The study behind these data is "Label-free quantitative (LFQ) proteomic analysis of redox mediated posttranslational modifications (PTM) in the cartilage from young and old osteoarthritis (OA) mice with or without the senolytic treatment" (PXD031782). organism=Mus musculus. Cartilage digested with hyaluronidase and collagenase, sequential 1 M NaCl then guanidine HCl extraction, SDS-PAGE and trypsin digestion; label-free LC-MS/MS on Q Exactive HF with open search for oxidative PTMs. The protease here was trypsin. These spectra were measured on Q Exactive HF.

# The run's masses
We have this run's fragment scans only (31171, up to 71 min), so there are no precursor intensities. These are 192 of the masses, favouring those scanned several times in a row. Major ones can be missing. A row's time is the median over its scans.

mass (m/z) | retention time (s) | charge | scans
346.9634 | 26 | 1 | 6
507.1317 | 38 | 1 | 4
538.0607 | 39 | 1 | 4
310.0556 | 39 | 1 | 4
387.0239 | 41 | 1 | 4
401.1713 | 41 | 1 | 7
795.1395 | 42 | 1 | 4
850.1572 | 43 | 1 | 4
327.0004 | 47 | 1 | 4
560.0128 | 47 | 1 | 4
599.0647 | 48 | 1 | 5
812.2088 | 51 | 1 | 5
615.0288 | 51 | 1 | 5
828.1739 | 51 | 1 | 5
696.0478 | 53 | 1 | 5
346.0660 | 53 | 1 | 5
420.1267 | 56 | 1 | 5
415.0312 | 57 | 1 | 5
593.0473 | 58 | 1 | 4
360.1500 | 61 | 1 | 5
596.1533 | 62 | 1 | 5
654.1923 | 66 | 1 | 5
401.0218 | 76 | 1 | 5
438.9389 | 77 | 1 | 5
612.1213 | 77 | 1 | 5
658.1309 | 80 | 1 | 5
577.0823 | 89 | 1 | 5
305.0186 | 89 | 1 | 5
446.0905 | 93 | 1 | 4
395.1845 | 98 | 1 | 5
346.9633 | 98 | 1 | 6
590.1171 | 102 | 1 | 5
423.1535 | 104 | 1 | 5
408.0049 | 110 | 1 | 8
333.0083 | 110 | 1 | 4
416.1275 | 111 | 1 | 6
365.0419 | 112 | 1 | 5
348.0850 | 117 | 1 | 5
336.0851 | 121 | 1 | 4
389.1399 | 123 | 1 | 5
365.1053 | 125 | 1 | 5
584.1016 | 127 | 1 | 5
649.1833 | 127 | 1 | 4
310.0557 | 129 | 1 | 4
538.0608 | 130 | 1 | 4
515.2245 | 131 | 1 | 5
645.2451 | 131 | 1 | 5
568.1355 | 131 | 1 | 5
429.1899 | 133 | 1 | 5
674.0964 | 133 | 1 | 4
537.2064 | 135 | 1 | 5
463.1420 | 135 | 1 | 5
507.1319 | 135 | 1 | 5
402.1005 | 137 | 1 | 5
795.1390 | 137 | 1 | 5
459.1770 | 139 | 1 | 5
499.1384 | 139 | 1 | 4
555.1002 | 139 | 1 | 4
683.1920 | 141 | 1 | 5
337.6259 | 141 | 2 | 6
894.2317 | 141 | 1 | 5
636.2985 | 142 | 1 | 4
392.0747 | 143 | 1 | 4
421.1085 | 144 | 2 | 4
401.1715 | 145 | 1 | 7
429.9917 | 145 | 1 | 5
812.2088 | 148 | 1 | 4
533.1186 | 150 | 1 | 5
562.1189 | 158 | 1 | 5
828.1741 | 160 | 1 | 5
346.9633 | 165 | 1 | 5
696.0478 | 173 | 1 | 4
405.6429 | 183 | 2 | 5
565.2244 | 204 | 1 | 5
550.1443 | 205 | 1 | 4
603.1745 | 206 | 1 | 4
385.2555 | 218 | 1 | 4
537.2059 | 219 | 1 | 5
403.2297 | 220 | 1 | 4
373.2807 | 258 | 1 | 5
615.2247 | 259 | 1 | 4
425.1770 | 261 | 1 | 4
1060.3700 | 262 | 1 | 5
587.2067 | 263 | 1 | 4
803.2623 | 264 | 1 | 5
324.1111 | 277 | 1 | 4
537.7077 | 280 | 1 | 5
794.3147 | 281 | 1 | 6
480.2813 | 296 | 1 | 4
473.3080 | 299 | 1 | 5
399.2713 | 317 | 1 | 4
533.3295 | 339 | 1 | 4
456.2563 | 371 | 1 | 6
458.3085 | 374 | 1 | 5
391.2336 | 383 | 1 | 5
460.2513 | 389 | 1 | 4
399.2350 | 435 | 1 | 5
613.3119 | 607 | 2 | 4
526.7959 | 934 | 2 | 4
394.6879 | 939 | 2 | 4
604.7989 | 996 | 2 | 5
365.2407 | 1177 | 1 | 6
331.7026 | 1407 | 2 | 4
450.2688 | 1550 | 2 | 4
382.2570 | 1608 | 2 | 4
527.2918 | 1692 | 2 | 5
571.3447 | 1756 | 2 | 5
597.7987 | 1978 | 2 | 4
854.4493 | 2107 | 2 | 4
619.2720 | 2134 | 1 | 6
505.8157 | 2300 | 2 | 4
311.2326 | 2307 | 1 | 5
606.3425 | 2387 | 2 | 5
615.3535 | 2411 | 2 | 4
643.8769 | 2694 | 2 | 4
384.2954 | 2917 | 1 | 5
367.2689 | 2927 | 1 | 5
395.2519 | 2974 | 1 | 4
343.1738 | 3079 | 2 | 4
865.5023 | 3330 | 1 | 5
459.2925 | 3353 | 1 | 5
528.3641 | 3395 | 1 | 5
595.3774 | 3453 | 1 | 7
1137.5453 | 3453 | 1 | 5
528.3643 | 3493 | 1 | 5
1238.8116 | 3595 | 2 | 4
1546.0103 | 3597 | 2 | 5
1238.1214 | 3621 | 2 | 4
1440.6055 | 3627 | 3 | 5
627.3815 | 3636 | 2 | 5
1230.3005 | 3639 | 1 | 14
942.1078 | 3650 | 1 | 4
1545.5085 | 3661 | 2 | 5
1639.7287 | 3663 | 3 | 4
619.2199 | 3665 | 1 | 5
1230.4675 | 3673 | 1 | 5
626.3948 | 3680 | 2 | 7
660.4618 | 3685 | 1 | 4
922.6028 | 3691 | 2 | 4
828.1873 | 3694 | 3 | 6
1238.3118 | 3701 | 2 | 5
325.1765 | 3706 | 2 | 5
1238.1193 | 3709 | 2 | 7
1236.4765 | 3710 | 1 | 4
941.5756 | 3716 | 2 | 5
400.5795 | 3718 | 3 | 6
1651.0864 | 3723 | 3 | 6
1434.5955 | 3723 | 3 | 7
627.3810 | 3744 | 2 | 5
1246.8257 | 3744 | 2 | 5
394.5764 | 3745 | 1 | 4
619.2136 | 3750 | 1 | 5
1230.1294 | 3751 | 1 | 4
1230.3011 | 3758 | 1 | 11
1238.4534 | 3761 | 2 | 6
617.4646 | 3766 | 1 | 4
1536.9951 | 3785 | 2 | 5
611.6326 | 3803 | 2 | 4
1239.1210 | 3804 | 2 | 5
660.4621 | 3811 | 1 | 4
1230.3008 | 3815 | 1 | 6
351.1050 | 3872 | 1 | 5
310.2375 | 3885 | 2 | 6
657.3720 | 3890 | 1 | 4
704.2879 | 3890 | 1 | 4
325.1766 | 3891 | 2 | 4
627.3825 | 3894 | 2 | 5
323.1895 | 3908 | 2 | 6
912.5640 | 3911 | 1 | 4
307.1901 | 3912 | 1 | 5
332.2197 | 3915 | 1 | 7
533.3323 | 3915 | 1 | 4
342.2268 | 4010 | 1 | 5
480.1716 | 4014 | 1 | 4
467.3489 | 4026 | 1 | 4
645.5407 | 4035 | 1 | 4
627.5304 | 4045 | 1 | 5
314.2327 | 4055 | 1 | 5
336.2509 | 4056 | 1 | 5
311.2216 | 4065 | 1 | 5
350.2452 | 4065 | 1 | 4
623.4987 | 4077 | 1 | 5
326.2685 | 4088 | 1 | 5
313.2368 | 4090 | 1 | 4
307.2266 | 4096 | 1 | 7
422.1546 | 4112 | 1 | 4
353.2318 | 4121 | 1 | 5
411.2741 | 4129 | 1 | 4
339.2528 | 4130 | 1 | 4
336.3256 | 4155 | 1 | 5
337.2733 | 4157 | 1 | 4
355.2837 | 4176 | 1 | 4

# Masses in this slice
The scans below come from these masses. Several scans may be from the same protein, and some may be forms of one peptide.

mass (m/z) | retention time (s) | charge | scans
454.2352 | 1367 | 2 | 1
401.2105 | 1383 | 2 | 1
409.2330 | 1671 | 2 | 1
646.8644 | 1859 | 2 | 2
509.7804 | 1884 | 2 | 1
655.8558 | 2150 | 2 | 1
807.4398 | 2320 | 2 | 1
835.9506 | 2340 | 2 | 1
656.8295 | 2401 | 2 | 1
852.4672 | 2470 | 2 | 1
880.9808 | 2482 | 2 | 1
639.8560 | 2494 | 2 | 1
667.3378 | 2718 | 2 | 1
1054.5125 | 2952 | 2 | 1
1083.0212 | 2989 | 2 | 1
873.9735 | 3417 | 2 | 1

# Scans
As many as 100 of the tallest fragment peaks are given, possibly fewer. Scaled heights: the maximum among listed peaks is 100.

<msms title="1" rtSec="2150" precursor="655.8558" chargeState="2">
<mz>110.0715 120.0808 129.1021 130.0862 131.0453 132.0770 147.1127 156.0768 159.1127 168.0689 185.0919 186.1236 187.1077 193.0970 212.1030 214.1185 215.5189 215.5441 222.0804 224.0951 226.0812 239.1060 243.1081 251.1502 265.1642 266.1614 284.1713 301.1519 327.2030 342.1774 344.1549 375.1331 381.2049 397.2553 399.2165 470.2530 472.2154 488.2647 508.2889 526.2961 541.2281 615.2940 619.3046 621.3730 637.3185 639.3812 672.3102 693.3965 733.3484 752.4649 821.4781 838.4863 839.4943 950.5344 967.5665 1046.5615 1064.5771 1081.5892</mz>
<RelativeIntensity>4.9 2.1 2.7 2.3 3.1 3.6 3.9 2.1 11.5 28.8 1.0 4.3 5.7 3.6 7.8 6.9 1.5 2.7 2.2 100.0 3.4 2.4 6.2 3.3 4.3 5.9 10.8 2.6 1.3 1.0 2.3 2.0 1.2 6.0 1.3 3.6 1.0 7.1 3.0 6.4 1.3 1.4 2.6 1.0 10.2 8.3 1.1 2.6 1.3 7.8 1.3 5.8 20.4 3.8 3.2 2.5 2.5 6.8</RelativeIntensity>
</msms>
Annotation:
mz,ion
147.1127,y1 +K
284.1713,y2 +H
397.2553,y3 +L
526.2961,y4 +E
639.3812,y5 +L
752.4649,y6 +L
839.4943,y7 +S
967.5665,y8 +Q
1081.5892,y9 +N
131.0453,b1 +(+43.01)-S
344.1549,b3 +VN
472.2154,b4 +Q
129.1021,y1-H2O
130.0862,y1-NH3
266.1614,y2-H2O
508.2889,y4-H2O
621.3730,y5-H2O
821.4781,y7-H2O
950.5344,y8-NH3
1064.5771,y9-NH3
212.1030,b2-H2O
541.2281,b5-H2O
342.1774,int(VNQ)
110.0715,immonium H
Best candidate: (+43.01)-SVNQSLLELHK [fairly confident, 90%]
Source protein: Ferritin heavy chain (Fth1, P09528)

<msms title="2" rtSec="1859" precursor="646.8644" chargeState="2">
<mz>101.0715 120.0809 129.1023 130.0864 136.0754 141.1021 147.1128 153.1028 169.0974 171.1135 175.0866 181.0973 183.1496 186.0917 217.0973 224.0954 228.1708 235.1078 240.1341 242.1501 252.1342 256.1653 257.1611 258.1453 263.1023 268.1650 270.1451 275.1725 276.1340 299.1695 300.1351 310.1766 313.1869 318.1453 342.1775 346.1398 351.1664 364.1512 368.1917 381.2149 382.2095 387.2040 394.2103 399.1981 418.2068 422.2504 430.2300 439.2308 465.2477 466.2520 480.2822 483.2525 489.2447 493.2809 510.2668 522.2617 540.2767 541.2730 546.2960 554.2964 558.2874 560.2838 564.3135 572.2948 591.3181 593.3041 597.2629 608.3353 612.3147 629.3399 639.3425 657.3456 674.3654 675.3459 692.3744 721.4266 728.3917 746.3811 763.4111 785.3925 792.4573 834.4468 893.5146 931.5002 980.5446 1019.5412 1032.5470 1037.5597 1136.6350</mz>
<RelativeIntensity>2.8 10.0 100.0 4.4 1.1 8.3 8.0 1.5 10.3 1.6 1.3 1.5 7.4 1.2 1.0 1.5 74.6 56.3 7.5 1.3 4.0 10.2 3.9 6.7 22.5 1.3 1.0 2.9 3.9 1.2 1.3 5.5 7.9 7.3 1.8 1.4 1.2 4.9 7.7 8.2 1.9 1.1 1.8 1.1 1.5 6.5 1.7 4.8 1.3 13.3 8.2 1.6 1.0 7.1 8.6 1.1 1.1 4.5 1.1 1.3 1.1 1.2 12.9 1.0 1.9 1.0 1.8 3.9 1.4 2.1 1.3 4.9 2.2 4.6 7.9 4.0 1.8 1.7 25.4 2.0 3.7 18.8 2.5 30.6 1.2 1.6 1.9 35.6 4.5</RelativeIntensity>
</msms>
Annotation:
mz,ion
147.1128,y1 +K
310.1766,y2 +Y
381.2149,y3 +A
480.2822,y4 +V
608.3353,y5 +Q
721.4266,y6 +L
792.4573,y7 +A
893.5146,y8 +T
980.5446,y9 +S
1037.5597,y10 +G
1136.6350,y11 +V
256.1653,b2 +(+57.02)-VV
313.1869,b3 +G
572.2948,b6 +STA
130.0864,y1-NH3
591.3181,y5-NH3
1019.5412,y10-H2O
382.2095,b4-H2O
483.2525,b5-H2O
554.2964,b6-H2O
129.1023,a1
228.1708,a2
171.1135,int(VA)
235.1078,int(AY)
242.1501,int(LQ)
299.1695,int(QVA)
101.0715,immonium Q
136.0754,immonium Y
Best candidate: (+57.02)-VVGSTALQVAYK [fairly confident, 85%]
Source protein: Collagen alpha-1(IX) chain (Col9a1, Q05722)

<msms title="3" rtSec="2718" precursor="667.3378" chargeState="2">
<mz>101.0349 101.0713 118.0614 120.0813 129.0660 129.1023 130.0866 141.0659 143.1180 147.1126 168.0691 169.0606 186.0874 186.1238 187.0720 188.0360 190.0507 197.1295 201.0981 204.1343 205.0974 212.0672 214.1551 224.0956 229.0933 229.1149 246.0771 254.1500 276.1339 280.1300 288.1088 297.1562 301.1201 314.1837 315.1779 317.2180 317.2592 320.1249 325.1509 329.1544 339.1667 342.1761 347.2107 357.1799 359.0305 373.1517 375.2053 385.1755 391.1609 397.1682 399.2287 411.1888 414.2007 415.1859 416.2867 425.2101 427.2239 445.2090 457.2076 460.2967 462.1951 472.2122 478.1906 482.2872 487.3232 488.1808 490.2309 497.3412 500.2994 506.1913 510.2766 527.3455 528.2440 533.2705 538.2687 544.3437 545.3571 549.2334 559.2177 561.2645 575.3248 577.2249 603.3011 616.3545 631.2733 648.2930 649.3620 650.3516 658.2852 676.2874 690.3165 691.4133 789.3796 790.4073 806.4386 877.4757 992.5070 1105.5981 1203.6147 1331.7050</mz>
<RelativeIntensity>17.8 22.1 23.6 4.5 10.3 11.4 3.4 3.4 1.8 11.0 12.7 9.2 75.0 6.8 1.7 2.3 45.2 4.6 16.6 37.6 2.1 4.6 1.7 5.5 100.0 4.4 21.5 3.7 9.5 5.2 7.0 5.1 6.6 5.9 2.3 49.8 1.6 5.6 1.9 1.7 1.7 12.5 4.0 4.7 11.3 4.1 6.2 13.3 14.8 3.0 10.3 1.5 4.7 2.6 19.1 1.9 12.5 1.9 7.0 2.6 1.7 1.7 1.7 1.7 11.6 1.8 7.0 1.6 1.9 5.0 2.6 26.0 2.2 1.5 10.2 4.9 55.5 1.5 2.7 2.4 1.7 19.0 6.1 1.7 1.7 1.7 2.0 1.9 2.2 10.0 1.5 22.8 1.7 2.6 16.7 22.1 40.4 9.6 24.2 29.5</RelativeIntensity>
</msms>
Annotation:
mz,ion
147.1126,y1 +K
204.1343,y2 +G
317.2180,y3 +L
416.2867,y4 +V
487.3232,y5 +A
691.4133,y7 +GF
806.4386,y8 +D
877.4757,y9 +A
992.5070,y10 +D
1105.5981,y11 +I
101.0349,b1 +(+43.01)-G
229.0933,b2 +Q
342.1761,b3 +I
457.2076,b4 +D
528.2440,b5 +A
129.1023,y1-H2O
130.0866,y1-NH3
186.1238,y2-H2O
212.0672,b2-NH3
325.1509,b3-NH3
201.0981,a2
314.1837,a3
276.1339,int(GFA)
320.1249,int(DGF)
357.1799,int(QID)
375.2053,int(GFAV)
391.1609,int(ADGF)
101.0713,immonium Q
120.0813,immonium F
Best candidate: (+43.01)-GQIDADGFAVLGK [fairly confident, 85%]
Source protein: Collagen alpha-1(IX) chain (Col9a1, Q05722)

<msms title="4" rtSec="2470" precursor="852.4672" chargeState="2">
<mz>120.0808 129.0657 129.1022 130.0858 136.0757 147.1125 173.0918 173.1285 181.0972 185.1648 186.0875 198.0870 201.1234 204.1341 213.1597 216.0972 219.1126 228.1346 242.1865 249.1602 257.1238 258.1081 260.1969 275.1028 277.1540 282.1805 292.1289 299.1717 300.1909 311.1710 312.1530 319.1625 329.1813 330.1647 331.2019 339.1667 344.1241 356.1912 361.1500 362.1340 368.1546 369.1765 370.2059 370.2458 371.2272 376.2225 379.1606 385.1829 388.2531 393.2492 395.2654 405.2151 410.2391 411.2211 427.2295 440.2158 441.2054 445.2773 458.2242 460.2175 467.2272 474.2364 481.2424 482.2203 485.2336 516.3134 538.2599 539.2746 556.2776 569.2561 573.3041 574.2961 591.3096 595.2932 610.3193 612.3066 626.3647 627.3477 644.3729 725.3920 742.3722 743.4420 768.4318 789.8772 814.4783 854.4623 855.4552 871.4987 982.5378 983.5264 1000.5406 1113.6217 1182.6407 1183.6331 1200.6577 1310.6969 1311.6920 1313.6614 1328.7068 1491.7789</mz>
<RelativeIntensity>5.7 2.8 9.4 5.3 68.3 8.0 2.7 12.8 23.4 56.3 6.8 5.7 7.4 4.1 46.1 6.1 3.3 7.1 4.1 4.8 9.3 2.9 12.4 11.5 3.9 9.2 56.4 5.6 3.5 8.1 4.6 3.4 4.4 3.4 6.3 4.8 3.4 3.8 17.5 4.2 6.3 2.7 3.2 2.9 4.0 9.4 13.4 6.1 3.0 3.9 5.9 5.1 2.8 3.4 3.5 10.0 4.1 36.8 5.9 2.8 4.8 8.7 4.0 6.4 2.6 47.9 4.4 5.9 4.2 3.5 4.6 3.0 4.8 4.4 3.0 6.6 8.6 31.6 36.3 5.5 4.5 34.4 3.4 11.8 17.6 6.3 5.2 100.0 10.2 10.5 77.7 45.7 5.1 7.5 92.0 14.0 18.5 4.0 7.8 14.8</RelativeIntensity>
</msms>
Annotation:
mz,ion
147.1125,y1 +K
260.1969,y2 +L
388.2531,y3 +Q
445.2773,y4 +G
516.3134,y5 +A
644.3729,y6 +Q
743.4420,y7 +V
814.4783,y8 +A
871.4987,y9 +G
1000.5406,y10 +E
1113.6217,y11 +L
1200.6577,y12 +S
1328.7068,y13 +Q
1491.7789,y14 +Y
213.1597,b2 +VI
376.2225,b3 +Y
591.3096,b5 +QS
129.1022,y1-H2O
130.0858,y1-NH3
242.1865,y2-H2O
370.2458,y3-H2O
371.2272,y3-NH3
627.3477,y6-NH3
982.5378,y10-H2O
1182.6407,y12-H2O
1183.6331,y12-NH3
1310.6969,y13-H2O
1311.6920,y13-NH3
573.3041,b5-H2O
185.1648,a2
129.0657,int(GA)
173.1285,int(SL-CO)
186.0875,int(GQ)
198.0870,int(QS-H2O)
201.1234,int(SL)
216.0972,int(QS)
228.1346,int(VQ)
249.1602,int(IY-CO)
257.1238,int(QAG)
258.1081,int(EGA)
277.1540,int(IY)
292.1289,int(YQ)
299.1717,int(AVQ)
311.1710,int(QSL-H2O)
312.1530,int(SLE-H2O)
329.1813,int(QSL)
330.1647,int(SLE)
356.1912,int(GAVQ)
361.1500,int(YQS-H2O)
370.2059,int(AVQA)
379.1606,int(YQS)
385.1829,int(QAGQ)
405.2151,int(IYQ)
458.2242,int(QSLE)
136.0757,immonium Y
Best candidate: VIYQSLEGAVQAGQLK [confident, 99%]
Source protein: Plectin (Plec, Q9QXS1)
Probably co-isolated: FATASADGQIFIYDGK (2+, m/z 852.41): y2 204.1341, b2 219.1126, y3 319.1625, y4 482.2203, y6 742.3722, y7 855.4552

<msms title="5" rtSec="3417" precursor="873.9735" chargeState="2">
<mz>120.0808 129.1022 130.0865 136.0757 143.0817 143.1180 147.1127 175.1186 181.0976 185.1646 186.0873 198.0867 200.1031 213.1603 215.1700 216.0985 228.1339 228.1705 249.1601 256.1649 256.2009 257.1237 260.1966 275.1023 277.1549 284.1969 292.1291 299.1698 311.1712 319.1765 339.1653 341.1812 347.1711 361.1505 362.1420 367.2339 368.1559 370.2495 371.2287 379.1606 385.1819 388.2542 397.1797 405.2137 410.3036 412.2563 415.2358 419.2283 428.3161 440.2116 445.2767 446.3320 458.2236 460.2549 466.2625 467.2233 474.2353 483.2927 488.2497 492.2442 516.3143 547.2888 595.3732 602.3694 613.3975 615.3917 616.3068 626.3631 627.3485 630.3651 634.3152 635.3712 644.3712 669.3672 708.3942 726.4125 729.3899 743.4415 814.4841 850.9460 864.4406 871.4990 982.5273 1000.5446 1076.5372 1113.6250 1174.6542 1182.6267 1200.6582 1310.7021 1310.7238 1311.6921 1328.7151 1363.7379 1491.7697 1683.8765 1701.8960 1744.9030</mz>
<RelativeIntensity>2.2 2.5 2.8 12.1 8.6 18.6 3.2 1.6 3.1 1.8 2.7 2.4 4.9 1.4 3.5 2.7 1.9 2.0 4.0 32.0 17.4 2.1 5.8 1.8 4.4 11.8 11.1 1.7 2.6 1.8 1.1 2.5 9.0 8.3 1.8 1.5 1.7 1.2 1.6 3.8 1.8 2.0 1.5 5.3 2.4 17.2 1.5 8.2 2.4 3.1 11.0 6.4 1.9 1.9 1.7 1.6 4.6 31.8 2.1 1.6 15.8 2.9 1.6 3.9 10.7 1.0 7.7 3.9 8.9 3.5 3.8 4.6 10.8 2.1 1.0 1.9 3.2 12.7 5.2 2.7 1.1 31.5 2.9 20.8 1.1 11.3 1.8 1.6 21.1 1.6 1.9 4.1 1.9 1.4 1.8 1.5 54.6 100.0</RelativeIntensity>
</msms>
Compared with scan 4, this peptide measures about 43.01 Da heavier. Shared peaks include scan 4's y7, y8, y9, y10, y11, y12, y13 and y14. Shifted by that mass: that scan's b2 to 256.1649, b3 to 419.2283, b5 to 634.3152.
Annotation:
mz,ion
147.1127,y1 +K
260.1966,y2 +L
388.2542,y3 +Q
445.2767,y4 +G
516.3143,y5 +A
644.3712,y6 +Q
743.4415,y7 +V
814.4841,y8 +A
871.4990,y9 +G
1000.5446,y10 +E
1113.6250,y11 +L
1200.6582,y12 +S
1328.7151,y13 +Q
1491.7697,y14 +Y
143.0817,b1 +(+43.01)-V
256.1649,b2 +I
419.2283,b3 +Y
547.2888,b4 +Q
634.3152,b5 +S
129.1022,y1-H2O
130.0865,y1-NH3
371.2287,y3-NH3
627.3485,y6-NH3
726.4125,y7-NH3
982.5273,y10-H2O
1310.7021,y13-H2O
1311.6921,y13-NH3
616.3068,b5-H2O
729.3899,b6-H2O
228.1705,a2
228.1339,int(GAV)
257.1237,int(QAG)
299.1698,int(AVQ)
361.1505,int(YQS-H2O)
379.1606,int(YQS)
385.1819,int(QAGQ)
405.2137,int(IYQ)
458.2236,int(QSLE)
492.2442,int(IYQS)
136.0757,immonium Y
Best candidate: (+43.01)-VIYQSLEGAVQAGQLK [fairly confident, 85%]
Source protein: Plectin (Plec, Q9QXS1)

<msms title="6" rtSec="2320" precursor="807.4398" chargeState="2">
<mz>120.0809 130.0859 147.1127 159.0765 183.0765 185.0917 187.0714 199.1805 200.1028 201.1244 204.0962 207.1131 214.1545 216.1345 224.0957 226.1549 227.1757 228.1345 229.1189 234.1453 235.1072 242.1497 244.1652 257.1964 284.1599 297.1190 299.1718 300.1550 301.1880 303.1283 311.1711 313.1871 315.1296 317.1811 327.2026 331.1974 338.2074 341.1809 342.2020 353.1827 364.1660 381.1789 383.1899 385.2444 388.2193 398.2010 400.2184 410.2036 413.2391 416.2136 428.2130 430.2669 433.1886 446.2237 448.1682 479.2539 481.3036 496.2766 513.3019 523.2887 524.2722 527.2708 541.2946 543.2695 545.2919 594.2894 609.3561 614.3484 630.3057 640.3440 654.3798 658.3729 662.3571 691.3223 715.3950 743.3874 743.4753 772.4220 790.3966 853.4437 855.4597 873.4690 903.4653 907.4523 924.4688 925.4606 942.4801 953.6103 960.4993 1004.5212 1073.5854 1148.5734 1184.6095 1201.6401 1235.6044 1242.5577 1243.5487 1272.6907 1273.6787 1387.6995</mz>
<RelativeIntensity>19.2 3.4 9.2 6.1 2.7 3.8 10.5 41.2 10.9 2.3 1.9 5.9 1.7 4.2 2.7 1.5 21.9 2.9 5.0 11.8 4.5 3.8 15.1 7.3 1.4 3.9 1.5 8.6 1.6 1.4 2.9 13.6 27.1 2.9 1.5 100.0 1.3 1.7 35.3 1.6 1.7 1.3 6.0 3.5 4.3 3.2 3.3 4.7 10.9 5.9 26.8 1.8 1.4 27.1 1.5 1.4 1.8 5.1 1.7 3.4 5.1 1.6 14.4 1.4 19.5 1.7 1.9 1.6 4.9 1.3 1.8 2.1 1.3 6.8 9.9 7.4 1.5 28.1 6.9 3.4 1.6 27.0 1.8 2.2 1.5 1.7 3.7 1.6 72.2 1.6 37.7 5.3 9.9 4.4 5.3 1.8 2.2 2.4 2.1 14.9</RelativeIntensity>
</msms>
Annotation:
mz,ion
147.1127,y1 +K
234.1453,y2 +S
331.1974,y3 +P
446.2237,y4 +D
545.2919,y5 +V
658.3729,y6 +I
715.3950,y7 +G
772.4220,y8 +G
873.4690,y9 +T
960.4993,y10 +S
1073.5854,y11 +L
1201.6401,y12 +Q
1272.6907,y13 +A
1387.6995,y14 +D
227.1757,b2 +LL
342.2020,b3 +D
413.2391,b4 +A
541.2946,b5 +Q
654.3798,b6 +L
130.0859,y1-NH3
216.1345,y2-H2O
313.1871,y3-H2O
428.2130,y4-H2O
855.4597,y9-H2O
942.4801,y10-H2O
1184.6095,y12-NH3
523.2887,b5-H2O
524.2722,b5-NH3
199.1805,a2
385.2444,a4
513.3019,a5
159.0765,int(TG)
185.0917,int(PS)
187.0714,int(DA)
200.1028,int(AQ)
201.1244,int(LS)
214.1545,int(QL-CO)
228.1345,int(GGI)
229.1189,int(LD)
242.1497,int(QL)
300.1550,int(LDA)
303.1283,int(STGG)
315.1296,int(DAQ)
327.2026,int(GGIV)
400.2184,int(AQLS)
Best candidate: LLDAQLSTGGIVDPSK [confident, 99%]
Source protein: Plectin (Plec, Q9QXS1)

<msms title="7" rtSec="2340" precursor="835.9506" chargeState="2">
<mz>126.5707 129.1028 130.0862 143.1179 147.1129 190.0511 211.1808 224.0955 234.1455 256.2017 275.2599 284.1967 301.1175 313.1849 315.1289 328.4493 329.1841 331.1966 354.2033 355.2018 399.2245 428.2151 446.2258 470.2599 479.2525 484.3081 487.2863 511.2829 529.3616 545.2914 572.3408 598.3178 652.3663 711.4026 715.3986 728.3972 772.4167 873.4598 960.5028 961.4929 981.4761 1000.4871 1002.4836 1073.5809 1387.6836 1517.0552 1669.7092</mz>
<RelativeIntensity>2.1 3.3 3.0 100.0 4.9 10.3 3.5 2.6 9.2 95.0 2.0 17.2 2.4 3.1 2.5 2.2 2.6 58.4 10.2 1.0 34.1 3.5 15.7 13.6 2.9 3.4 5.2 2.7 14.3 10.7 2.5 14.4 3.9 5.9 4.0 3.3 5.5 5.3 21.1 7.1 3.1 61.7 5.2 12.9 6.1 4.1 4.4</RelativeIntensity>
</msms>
Compared with scan 6, this peptide measures about 57.02 Da heavier. Recurring here: scan 6's y3, y4, y5, y7, y8, y9, y10 and y11. Moved by the same mass: that scan's b2 to 284.1967, b3 to 399.2245, b4 to 470.2599, b5 to 598.3178, b6 to 711.4026.
Annotation:
mz,ion
147.1129,y1 +K
234.1455,y2 +S
331.1966,y3 +P
446.2258,y4 +D
545.2914,y5 +V
715.3986,y7 +GI
772.4167,y8 +G
873.4598,y9 +T
960.5028,y10 +S
1073.5809,y11 +L
284.1967,b2 +(+57.02)-LL
399.2245,b3 +D
470.2599,b4 +A
598.3178,b5 +Q
711.4026,b6 +L
129.1028,y1-H2O
130.0862,y1-NH3
313.1849,y3-H2O
428.2151,y4-H2O
143.1179,a1
256.2017,a2
315.1289,int(DAQ)
329.1841,int(QLS)
Best candidate: (+57.02)-LLDAQLSTGGIVDPSK [leaning, 75%]
Source protein: Plectin (Plec, Q9QXS1), if the peptide is right

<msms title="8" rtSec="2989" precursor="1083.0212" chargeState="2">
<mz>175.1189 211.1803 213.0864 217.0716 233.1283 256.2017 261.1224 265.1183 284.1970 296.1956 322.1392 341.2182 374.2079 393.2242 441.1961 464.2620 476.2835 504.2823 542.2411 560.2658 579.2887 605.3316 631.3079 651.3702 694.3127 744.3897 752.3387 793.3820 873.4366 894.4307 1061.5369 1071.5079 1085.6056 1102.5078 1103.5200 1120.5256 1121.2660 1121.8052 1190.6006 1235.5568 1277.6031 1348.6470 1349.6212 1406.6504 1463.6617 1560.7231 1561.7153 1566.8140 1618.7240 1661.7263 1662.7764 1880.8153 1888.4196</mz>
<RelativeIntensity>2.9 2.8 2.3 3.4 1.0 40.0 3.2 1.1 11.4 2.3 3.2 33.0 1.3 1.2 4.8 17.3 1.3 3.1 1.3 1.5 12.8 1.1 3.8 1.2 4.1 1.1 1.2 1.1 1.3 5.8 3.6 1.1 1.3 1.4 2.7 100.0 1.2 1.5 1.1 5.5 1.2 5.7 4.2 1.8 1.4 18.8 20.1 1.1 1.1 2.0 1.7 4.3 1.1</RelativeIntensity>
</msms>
Annotation:
mz,ion
175.1189,y1 +R
393.2242,y3 +FA
464.2620,y4 +A
579.2887,y5 +D
694.3127,y6 +D
793.3820,y7 +V
894.4307,y8 +T
1120.5256,y10 +PE
1235.5568,y11 +D
1348.6470,y12 +L
1463.6617,y13 +D
1560.7231,y14 +P
284.1970,b2 +(+57.02)-II
341.2182,b3 +G
504.2823,b4 +Y
605.3316,b5 +T
1102.5078,y10-H2O
256.2017,a2
476.2835,a4
213.0864,int(PD)
265.1183,int(YT)
322.1392,int(GYT)
441.1961,int(PDLD)
1561.7153,y14 M+1
Best candidate: (+57.02)-IIGYTPDLDPETVDDAFAR [leaning, 75%]
Source protein: 72 kDa type IV collagenase (Mmp2, P33434), if the peptide is right

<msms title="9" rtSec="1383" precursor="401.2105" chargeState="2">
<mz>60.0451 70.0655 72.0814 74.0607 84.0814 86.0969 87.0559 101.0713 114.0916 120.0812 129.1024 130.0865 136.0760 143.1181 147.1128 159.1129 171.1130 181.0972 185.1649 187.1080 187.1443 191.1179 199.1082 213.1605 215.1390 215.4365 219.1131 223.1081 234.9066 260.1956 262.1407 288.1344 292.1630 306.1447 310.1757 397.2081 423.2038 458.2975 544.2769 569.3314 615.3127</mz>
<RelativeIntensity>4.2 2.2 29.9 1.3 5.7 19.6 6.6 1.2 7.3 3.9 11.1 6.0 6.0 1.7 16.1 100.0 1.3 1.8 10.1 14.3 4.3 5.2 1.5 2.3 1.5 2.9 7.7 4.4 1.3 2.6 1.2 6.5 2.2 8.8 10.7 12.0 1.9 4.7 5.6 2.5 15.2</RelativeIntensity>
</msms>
Annotation:
mz,ion
147.1128,y1 +K
310.1757,y2 +Y
397.2081,y3 +S
544.2769,y4 +F
615.3127,y5 +A
187.1080,b2 +SV
129.1024,y1-H2O
130.0865,y1-NH3
292.1630,y2-H2O
60.0451,a1
159.1129,a2
143.1181,int(VA-CO)
171.1130,int(VA)
191.1179,int(AF-CO)
219.1131,int(AF)
288.1344,int(AFS-H2O)
306.1447,int(AFS)
72.0814,immonium V
84.0814,immonium K-NH3
120.0812,immonium F
136.0760,immonium Y
Best candidate: SVAFSYK [confident, 99%]
Source protein: Collagen alpha-1(IX) chain (Col9a1, Q05722)

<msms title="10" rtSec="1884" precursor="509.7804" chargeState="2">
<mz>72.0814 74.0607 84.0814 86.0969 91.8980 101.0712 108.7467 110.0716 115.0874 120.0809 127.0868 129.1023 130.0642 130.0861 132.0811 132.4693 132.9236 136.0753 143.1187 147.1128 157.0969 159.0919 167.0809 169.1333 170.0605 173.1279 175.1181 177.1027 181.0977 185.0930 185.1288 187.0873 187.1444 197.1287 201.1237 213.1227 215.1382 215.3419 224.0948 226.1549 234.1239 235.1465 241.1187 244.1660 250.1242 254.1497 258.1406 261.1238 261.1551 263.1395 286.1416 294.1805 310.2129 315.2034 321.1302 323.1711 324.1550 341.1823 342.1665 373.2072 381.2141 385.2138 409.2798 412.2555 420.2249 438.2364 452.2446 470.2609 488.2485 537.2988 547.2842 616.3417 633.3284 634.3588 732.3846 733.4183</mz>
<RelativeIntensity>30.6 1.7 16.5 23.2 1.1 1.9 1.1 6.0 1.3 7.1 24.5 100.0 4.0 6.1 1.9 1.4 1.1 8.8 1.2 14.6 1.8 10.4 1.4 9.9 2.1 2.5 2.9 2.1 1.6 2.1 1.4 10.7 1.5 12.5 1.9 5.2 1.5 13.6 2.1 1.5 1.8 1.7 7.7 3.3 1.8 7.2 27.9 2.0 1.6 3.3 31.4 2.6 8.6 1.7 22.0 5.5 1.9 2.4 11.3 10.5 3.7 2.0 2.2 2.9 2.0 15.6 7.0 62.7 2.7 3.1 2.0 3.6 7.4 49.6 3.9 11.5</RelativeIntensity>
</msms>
Annotation:
mz,ion
147.1128,y1 +K
294.1805,y2 +F
381.2141,y3 +S
438.2364,y4 +G
537.2988,y5 +V
634.3588,y6 +P
733.4183,y7 +V
157.0969,b1 +(+57.02)-V
286.1416,b2 +E
385.2138,b3 +V
130.0861,y1-NH3
420.2249,y4-H2O
616.3417,y6-H2O
129.1023,a1
258.1406,a2
169.1333,int(VP-CO)
197.1287,int(VP)
254.1497,int(PVG)
341.1823,int(PVGS)
488.2485,int(PVGSF)
72.0814,immonium V
84.0814,immonium K-NH3
120.0809,immonium F
Best candidate: (+57.02)-VEVPVGSFK [fairly confident, 90%]
Source protein: Plectin (Plec, Q9QXS1)

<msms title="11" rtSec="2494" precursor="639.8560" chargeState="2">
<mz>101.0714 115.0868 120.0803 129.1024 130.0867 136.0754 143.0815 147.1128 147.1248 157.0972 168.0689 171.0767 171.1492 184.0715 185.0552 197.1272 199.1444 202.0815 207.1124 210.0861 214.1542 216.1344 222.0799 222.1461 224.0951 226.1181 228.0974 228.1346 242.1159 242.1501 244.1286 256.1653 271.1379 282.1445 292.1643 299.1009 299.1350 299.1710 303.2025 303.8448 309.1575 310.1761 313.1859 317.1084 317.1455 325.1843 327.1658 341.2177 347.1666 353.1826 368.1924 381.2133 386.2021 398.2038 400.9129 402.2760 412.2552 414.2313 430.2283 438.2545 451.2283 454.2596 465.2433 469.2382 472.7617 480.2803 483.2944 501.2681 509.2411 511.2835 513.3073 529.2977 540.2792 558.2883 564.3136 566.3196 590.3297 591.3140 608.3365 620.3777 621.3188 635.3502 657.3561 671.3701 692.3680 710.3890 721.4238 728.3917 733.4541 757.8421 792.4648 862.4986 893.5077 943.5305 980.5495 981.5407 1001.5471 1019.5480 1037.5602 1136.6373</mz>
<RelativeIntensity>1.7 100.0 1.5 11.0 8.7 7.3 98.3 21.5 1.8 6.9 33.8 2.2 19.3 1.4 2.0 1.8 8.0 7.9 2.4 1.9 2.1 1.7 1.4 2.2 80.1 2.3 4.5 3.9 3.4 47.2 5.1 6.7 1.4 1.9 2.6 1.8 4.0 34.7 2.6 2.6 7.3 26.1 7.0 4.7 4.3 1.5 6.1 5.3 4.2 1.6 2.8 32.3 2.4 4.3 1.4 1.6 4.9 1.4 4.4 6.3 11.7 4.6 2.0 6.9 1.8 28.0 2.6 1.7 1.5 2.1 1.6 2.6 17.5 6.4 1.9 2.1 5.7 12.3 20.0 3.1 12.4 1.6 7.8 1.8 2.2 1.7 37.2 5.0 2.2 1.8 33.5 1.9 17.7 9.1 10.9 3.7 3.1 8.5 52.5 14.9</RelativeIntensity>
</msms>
Against scan 2, this peptide measures about 14.02 Da lighter. Shared peaks include scan 2's y4, y5, y6, y7, y8, y9, y10 and y11. Shifted by that mass: that scan's b2 to 242.1501, b3 to 299.1710, b6 to 558.2883.
Annotation:
mz,ion
147.1128,y1 +K
310.1761,y2 +Y
381.2133,y3 +A
480.2803,y4 +V
608.3365,y5 +Q
721.4238,y6 +L
792.4648,y7 +A
893.5077,y8 +T
980.5495,y9 +S
1037.5602,y10 +G
1136.6373,y11 +V
143.0815,b1 +(+43.01)-V
242.1501,b2 +V
299.1710,b3 +G
386.2021,b4 +S
558.2883,b6 +TA
671.3701,b7 +L
129.1024,y1-H2O
130.0867,y1-NH3
292.1643,y2-H2O
591.3140,y5-NH3
438.2545,y8-H2O 2+
1019.5480,y10-H2O
368.1924,b4-H2O
469.2382,b5-H2O
540.2792,b6-H2O
115.0868,a1
214.1542,a2
157.0972,int(VG)
226.1181,int(VGS-H2O)
228.1346,int(QV)
244.1286,int(VGS)
313.1859,int(ALQ)
317.1455,int(GSTA)
341.2177,int(LQV)
412.2552,int(ALQV)
414.2313,int(TALQ)
101.0714,immonium Q
136.0754,immonium Y
Best candidate: (+43.01)-VVGSTALQVAYK [fairly confident, 85%]
Source protein: Collagen alpha-1(IX) chain (Col9a1, Q05722)

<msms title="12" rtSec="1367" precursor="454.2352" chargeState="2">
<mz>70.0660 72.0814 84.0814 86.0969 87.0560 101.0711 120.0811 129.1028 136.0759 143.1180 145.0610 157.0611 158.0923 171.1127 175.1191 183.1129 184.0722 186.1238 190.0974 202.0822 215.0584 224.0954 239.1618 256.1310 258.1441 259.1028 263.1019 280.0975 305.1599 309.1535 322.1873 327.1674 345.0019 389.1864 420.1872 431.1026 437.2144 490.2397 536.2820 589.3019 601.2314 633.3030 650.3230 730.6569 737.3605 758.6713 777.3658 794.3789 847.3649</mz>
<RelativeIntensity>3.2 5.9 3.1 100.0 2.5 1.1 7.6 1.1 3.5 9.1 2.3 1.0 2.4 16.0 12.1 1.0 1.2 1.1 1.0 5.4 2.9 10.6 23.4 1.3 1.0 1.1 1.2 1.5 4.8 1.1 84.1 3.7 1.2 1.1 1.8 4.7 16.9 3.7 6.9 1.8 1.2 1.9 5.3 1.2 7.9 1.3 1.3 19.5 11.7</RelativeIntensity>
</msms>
Annotation:
mz,ion
175.1191,y1 +R
322.1873,y2 +F
437.2144,y3 +D
536.2820,y4 +V
650.3230,y5 +N
737.3605,y6 +S
794.3789,y7 +G
171.1127,b2 +LG
258.1441,b3 +S
158.0923,y1-NH3
305.1599,y2-NH3
420.1872,y3-NH3
633.3030,y5-NH3
143.1180,a2
145.0610,int(GS)
184.0722,int(SN-H2O)
202.0822,int(SN)
259.1028,int(GSN)
263.1019,int(DF)
72.0814,immonium V
86.0969,immonium L/I
87.0560,immonium N
120.0811,immonium F
Best candidate: LGSNVDFR [confident, 99%]
Source protein: Collagen alpha-1(IX) chain (Col9a1, Q05722)

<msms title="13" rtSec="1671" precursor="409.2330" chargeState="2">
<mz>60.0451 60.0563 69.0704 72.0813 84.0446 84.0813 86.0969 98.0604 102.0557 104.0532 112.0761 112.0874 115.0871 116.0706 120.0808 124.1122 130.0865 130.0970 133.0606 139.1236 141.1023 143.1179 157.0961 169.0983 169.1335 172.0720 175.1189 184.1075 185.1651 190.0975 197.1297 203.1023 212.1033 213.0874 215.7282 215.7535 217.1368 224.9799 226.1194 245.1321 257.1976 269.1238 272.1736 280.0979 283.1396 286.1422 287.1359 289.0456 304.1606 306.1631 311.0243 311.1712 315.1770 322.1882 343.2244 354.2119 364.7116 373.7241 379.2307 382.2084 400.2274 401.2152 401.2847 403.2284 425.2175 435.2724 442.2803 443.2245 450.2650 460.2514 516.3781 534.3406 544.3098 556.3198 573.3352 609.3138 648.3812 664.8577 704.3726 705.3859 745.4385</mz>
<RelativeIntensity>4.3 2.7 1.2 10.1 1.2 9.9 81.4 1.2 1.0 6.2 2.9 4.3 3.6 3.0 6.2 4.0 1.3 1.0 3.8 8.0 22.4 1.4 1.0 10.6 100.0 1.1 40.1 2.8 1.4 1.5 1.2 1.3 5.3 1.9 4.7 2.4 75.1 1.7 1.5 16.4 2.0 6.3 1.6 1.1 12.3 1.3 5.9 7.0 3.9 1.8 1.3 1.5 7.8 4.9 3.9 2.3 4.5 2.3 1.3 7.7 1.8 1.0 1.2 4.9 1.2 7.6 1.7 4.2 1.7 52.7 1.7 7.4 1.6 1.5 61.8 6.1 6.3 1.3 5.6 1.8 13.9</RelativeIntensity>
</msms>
Annotation:
mz,ion
175.1189,y1 +R
304.1606,y2 +E
403.2284,y3 +V
460.2514,y4 +G
573.3352,y5 +I
704.3726,y6 +M
245.1321,b2 +LM
287.1359,y2-NH3
443.2245,y4-NH3
217.1368,a2
400.2274,precursor-H2O 2+
157.0961,int(GV)
286.1422,int(GVE)
72.0813,immonium V
84.0446,immonium E-H2O
86.0969,immonium L/I
102.0557,immonium E
104.0532,immonium M
112.0874,immonium R-NH3
Best candidate: LMIGVER [confident, 99%]
Source protein: Collagen alpha-1(IX) chain (Col9a1, Q05722)

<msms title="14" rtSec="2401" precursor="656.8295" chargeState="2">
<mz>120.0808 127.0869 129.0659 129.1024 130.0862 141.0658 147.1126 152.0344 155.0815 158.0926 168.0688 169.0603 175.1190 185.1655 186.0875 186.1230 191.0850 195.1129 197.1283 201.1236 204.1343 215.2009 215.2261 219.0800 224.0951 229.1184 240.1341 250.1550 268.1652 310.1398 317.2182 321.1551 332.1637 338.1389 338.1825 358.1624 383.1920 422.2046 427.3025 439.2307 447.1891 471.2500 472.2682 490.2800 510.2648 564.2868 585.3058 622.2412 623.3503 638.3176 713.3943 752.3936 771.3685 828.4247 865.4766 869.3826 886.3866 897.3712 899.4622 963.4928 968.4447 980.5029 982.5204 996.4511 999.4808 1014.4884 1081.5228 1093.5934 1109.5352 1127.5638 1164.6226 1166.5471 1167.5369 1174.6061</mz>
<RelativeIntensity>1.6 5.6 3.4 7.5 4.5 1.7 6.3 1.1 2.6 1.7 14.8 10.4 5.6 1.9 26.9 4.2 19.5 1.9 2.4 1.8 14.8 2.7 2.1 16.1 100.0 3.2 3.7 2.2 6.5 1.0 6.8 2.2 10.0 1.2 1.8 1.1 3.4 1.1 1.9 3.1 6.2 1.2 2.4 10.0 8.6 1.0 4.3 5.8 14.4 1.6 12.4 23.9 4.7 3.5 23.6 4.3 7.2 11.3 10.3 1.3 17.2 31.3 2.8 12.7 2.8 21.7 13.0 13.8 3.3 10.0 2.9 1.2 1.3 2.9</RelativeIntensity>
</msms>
Against scan 3, this peptide measures about 21.02 Da lighter. The peaks in common include scan 3's y1, y2 and y3.
Annotation:
mz,ion
147.1126,y1 +K
204.1343,y2 +G
317.2182,y3 +L
828.4247,y8
899.4622,y9 +A
1014.4884,y10 +D
1127.5638,y11 +I
564.2868,y11 2+
186.0875,b2 +GQ
622.2412,b6
897.3712,b9 +GFA
996.4511,b10 +V
1109.5352,b11 +L
1166.5471,b12 +G
129.1024,y1-H2O
130.0862,y1-NH3
186.1230,y2-H2O
169.0603,b2-NH3
158.0926,a2
869.3826,a9
968.4447,a10
1081.5228,a11
120.0808,immonium F
Best candidate: GQIDADGFAVLGK and a sodium ion in place of a proton (+21.982 Da), position not fixed by the fragments [fairly confident, 90%]
Source protein: Collagen alpha-1(IX) chain (Col9a1, Q05722)
Probably co-isolated: M(+15.99)ALDIEIATYR (2+, m/z 656.33): y1 175.1190, b2 219.0800, b3 332.1637, y2 338.1825, y3 439.2307, b4 447.1891, y4 510.2648, y5 623.3503, y6 752.3936, y7 865.4766, y8 980.5029, y9 1093.5934, y10 1164.6226

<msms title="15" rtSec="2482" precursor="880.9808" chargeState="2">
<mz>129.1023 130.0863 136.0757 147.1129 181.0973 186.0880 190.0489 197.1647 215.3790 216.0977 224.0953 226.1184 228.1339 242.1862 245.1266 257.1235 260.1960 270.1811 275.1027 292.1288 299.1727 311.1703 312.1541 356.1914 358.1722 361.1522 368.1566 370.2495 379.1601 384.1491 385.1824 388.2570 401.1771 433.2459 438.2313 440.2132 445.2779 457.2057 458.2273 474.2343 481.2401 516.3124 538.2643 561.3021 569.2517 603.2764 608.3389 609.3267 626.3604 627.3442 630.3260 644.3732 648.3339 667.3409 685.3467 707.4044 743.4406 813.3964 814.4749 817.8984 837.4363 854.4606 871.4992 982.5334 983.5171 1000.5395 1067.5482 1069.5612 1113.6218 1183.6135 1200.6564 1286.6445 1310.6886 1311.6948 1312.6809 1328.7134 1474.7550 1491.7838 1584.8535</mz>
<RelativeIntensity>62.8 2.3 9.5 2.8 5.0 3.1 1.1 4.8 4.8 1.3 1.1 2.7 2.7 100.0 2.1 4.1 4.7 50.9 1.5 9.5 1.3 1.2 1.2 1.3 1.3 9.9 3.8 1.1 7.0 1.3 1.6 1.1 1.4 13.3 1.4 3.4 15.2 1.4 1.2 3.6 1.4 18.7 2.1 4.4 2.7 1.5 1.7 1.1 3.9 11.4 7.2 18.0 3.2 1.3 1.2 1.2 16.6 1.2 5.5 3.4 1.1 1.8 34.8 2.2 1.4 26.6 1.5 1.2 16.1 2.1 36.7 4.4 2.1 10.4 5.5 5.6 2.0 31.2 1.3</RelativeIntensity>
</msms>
Relative to scan 4, the neutral mass is about 57.03 Da heavier. The peaks in common include that scan's y7, y8, y9, y10, y11, y12, y13 and y14. Moved by the same mass: scan 4's b2 to 270.1811, b3 to 433.2459, b5 to 648.3339.
Annotation:
mz,ion
147.1129,y1 +K
260.1960,y2 +L
388.2570,y3 +Q
445.2779,y4 +G
516.3124,y5 +A
644.3732,y6 +Q
743.4406,y7 +V
814.4749,y8 +A
871.4992,y9 +G
1000.5395,y10 +E
1113.6218,y11 +L
1200.6564,y12 +S
1328.7134,y13 +Q
1491.7838,y14 +Y
270.1811,b2 +(+57.02)-VI
433.2459,b3 +Y
561.3021,b4 +Q
648.3339,b5 +S
130.0863,y1-NH3
627.3442,y6-NH3
982.5334,y10-H2O
983.5171,y10-NH3
1311.6948,y13-NH3
1474.7550,y14-NH3
630.3260,b5-H2O
129.1023,a1
242.1862,a2
186.0880,int(GQ)
216.0977,int(QS)
228.1339,int(VQ)
257.1235,int(QAG)
292.1288,int(YQ)
299.1727,int(AVQ)
356.1914,int(GAVQ)
361.1522,int(YQS-H2O)
379.1601,int(YQS)
385.1824,int(QAGQ)
458.2273,int(QSLE)
136.0757,immonium Y
Best candidate: (+57.02)-VIYQSLEGAVQAGQLK [leaning, 65%]
Source protein: Plectin (Plec, Q9QXS1), if the peptide is right

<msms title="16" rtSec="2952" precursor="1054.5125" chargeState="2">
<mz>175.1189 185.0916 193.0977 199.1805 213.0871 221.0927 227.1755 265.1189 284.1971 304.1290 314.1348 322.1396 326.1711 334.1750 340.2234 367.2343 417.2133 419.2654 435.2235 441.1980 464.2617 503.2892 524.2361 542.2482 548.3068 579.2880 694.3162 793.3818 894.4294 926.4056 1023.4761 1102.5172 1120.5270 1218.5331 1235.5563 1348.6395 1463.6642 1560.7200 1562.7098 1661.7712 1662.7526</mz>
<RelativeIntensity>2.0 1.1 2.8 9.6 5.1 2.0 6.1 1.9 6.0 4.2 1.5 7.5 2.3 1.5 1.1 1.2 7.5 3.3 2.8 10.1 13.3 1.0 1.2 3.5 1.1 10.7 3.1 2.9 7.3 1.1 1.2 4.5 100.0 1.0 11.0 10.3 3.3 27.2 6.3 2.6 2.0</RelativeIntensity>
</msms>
Annotation:
mz,ion
175.1189,y1 +R
464.2617,y4 +AFA
579.2880,y5 +D
694.3162,y6 +D
793.3818,y7 +V
894.4294,y8 +T
1023.4761,y9 +E
1120.5270,y10 +P
1235.5563,y11 +D
1348.6395,y12 +L
1463.6642,y13 +D
1560.7200,y14 +P
1661.7712,y15 +T
227.1755,b2 +II
284.1971,b3 +G
548.3068,b5 +YT
1102.5172,y10-H2O
1218.5331,y11-NH3
199.1805,a2
185.0916,int(PD-CO)
193.0977,int(GY-CO)
213.0871,int(PD)
221.0927,int(GY)
265.1189,int(YT)
304.1290,int(GYT-H2O)
314.1348,int(TPD)
322.1396,int(GYT)
326.1711,int(PDL)
334.1750,int(IGY)
435.2235,int(IGYT)
441.1980,int(PDLD)
542.2482,int(PETVD)
Best candidate: IIGYTPDLDPETVDDAFAR [confident, 99%]
Source protein: 72 kDa type IV collagenase (Mmp2, P33434)

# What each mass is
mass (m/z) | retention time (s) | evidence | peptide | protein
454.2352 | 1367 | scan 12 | LGSNVDFR | Col9a1
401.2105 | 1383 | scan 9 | SVAFSYK | Col9a1
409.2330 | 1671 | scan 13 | LMIGVER | Col9a1
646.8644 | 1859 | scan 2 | (+57.02)-VVGSTALQVAYK | Col9a1
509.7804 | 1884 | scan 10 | (+57.02)-VEVPVGSFK | Plec
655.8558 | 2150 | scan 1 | (+43.01)-SVNQSLLELHK | Fth1
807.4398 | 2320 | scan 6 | LLDAQLSTGGIVDPSK | Plec
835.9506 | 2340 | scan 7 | (+57.02)-LLDAQLSTGGIVDPSK (uncertain) | Plec, if the peptide is right
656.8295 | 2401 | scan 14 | GQIDADGFAVLGK and a sodium ion in place of a proton (+21.982 Da), position not fixed by the fragments | Col9a1
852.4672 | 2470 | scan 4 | VIYQSLEGAVQAGQLK | Plec
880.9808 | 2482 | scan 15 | (+57.02)-VIYQSLEGAVQAGQLK (uncertain) | Plec, if the peptide is right
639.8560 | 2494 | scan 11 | (+43.01)-VVGSTALQVAYK | Col9a1
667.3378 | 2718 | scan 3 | (+43.01)-GQIDADGFAVLGK | Col9a1
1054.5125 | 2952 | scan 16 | IIGYTPDLDPETVDDAFAR | Mmp2
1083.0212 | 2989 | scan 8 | (+57.02)-IIGYTPDLDPETVDDAFAR (uncertain) | Mmp2, if the peptide is right
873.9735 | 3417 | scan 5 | (+43.01)-VIYQSLEGAVQAGQLK | Plec

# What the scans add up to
- Scans 2, 3, 9, 11, 12, 13 and 14: 5 peptides of Collagen alpha-1(IX) chain (Col9a1, Q05722). These scans cover residues 77-96, 152-158, 183-189 and 210-222 of its 921 residues.
- Scans 4, 5, 6 and 10: 3 peptides of Plectin (Plec, Q9QXS1). These scans cover residues 489-504, 3277-3292 and 3383-3391 of its 4691 residues. Scans 7 and 15 may belong here too.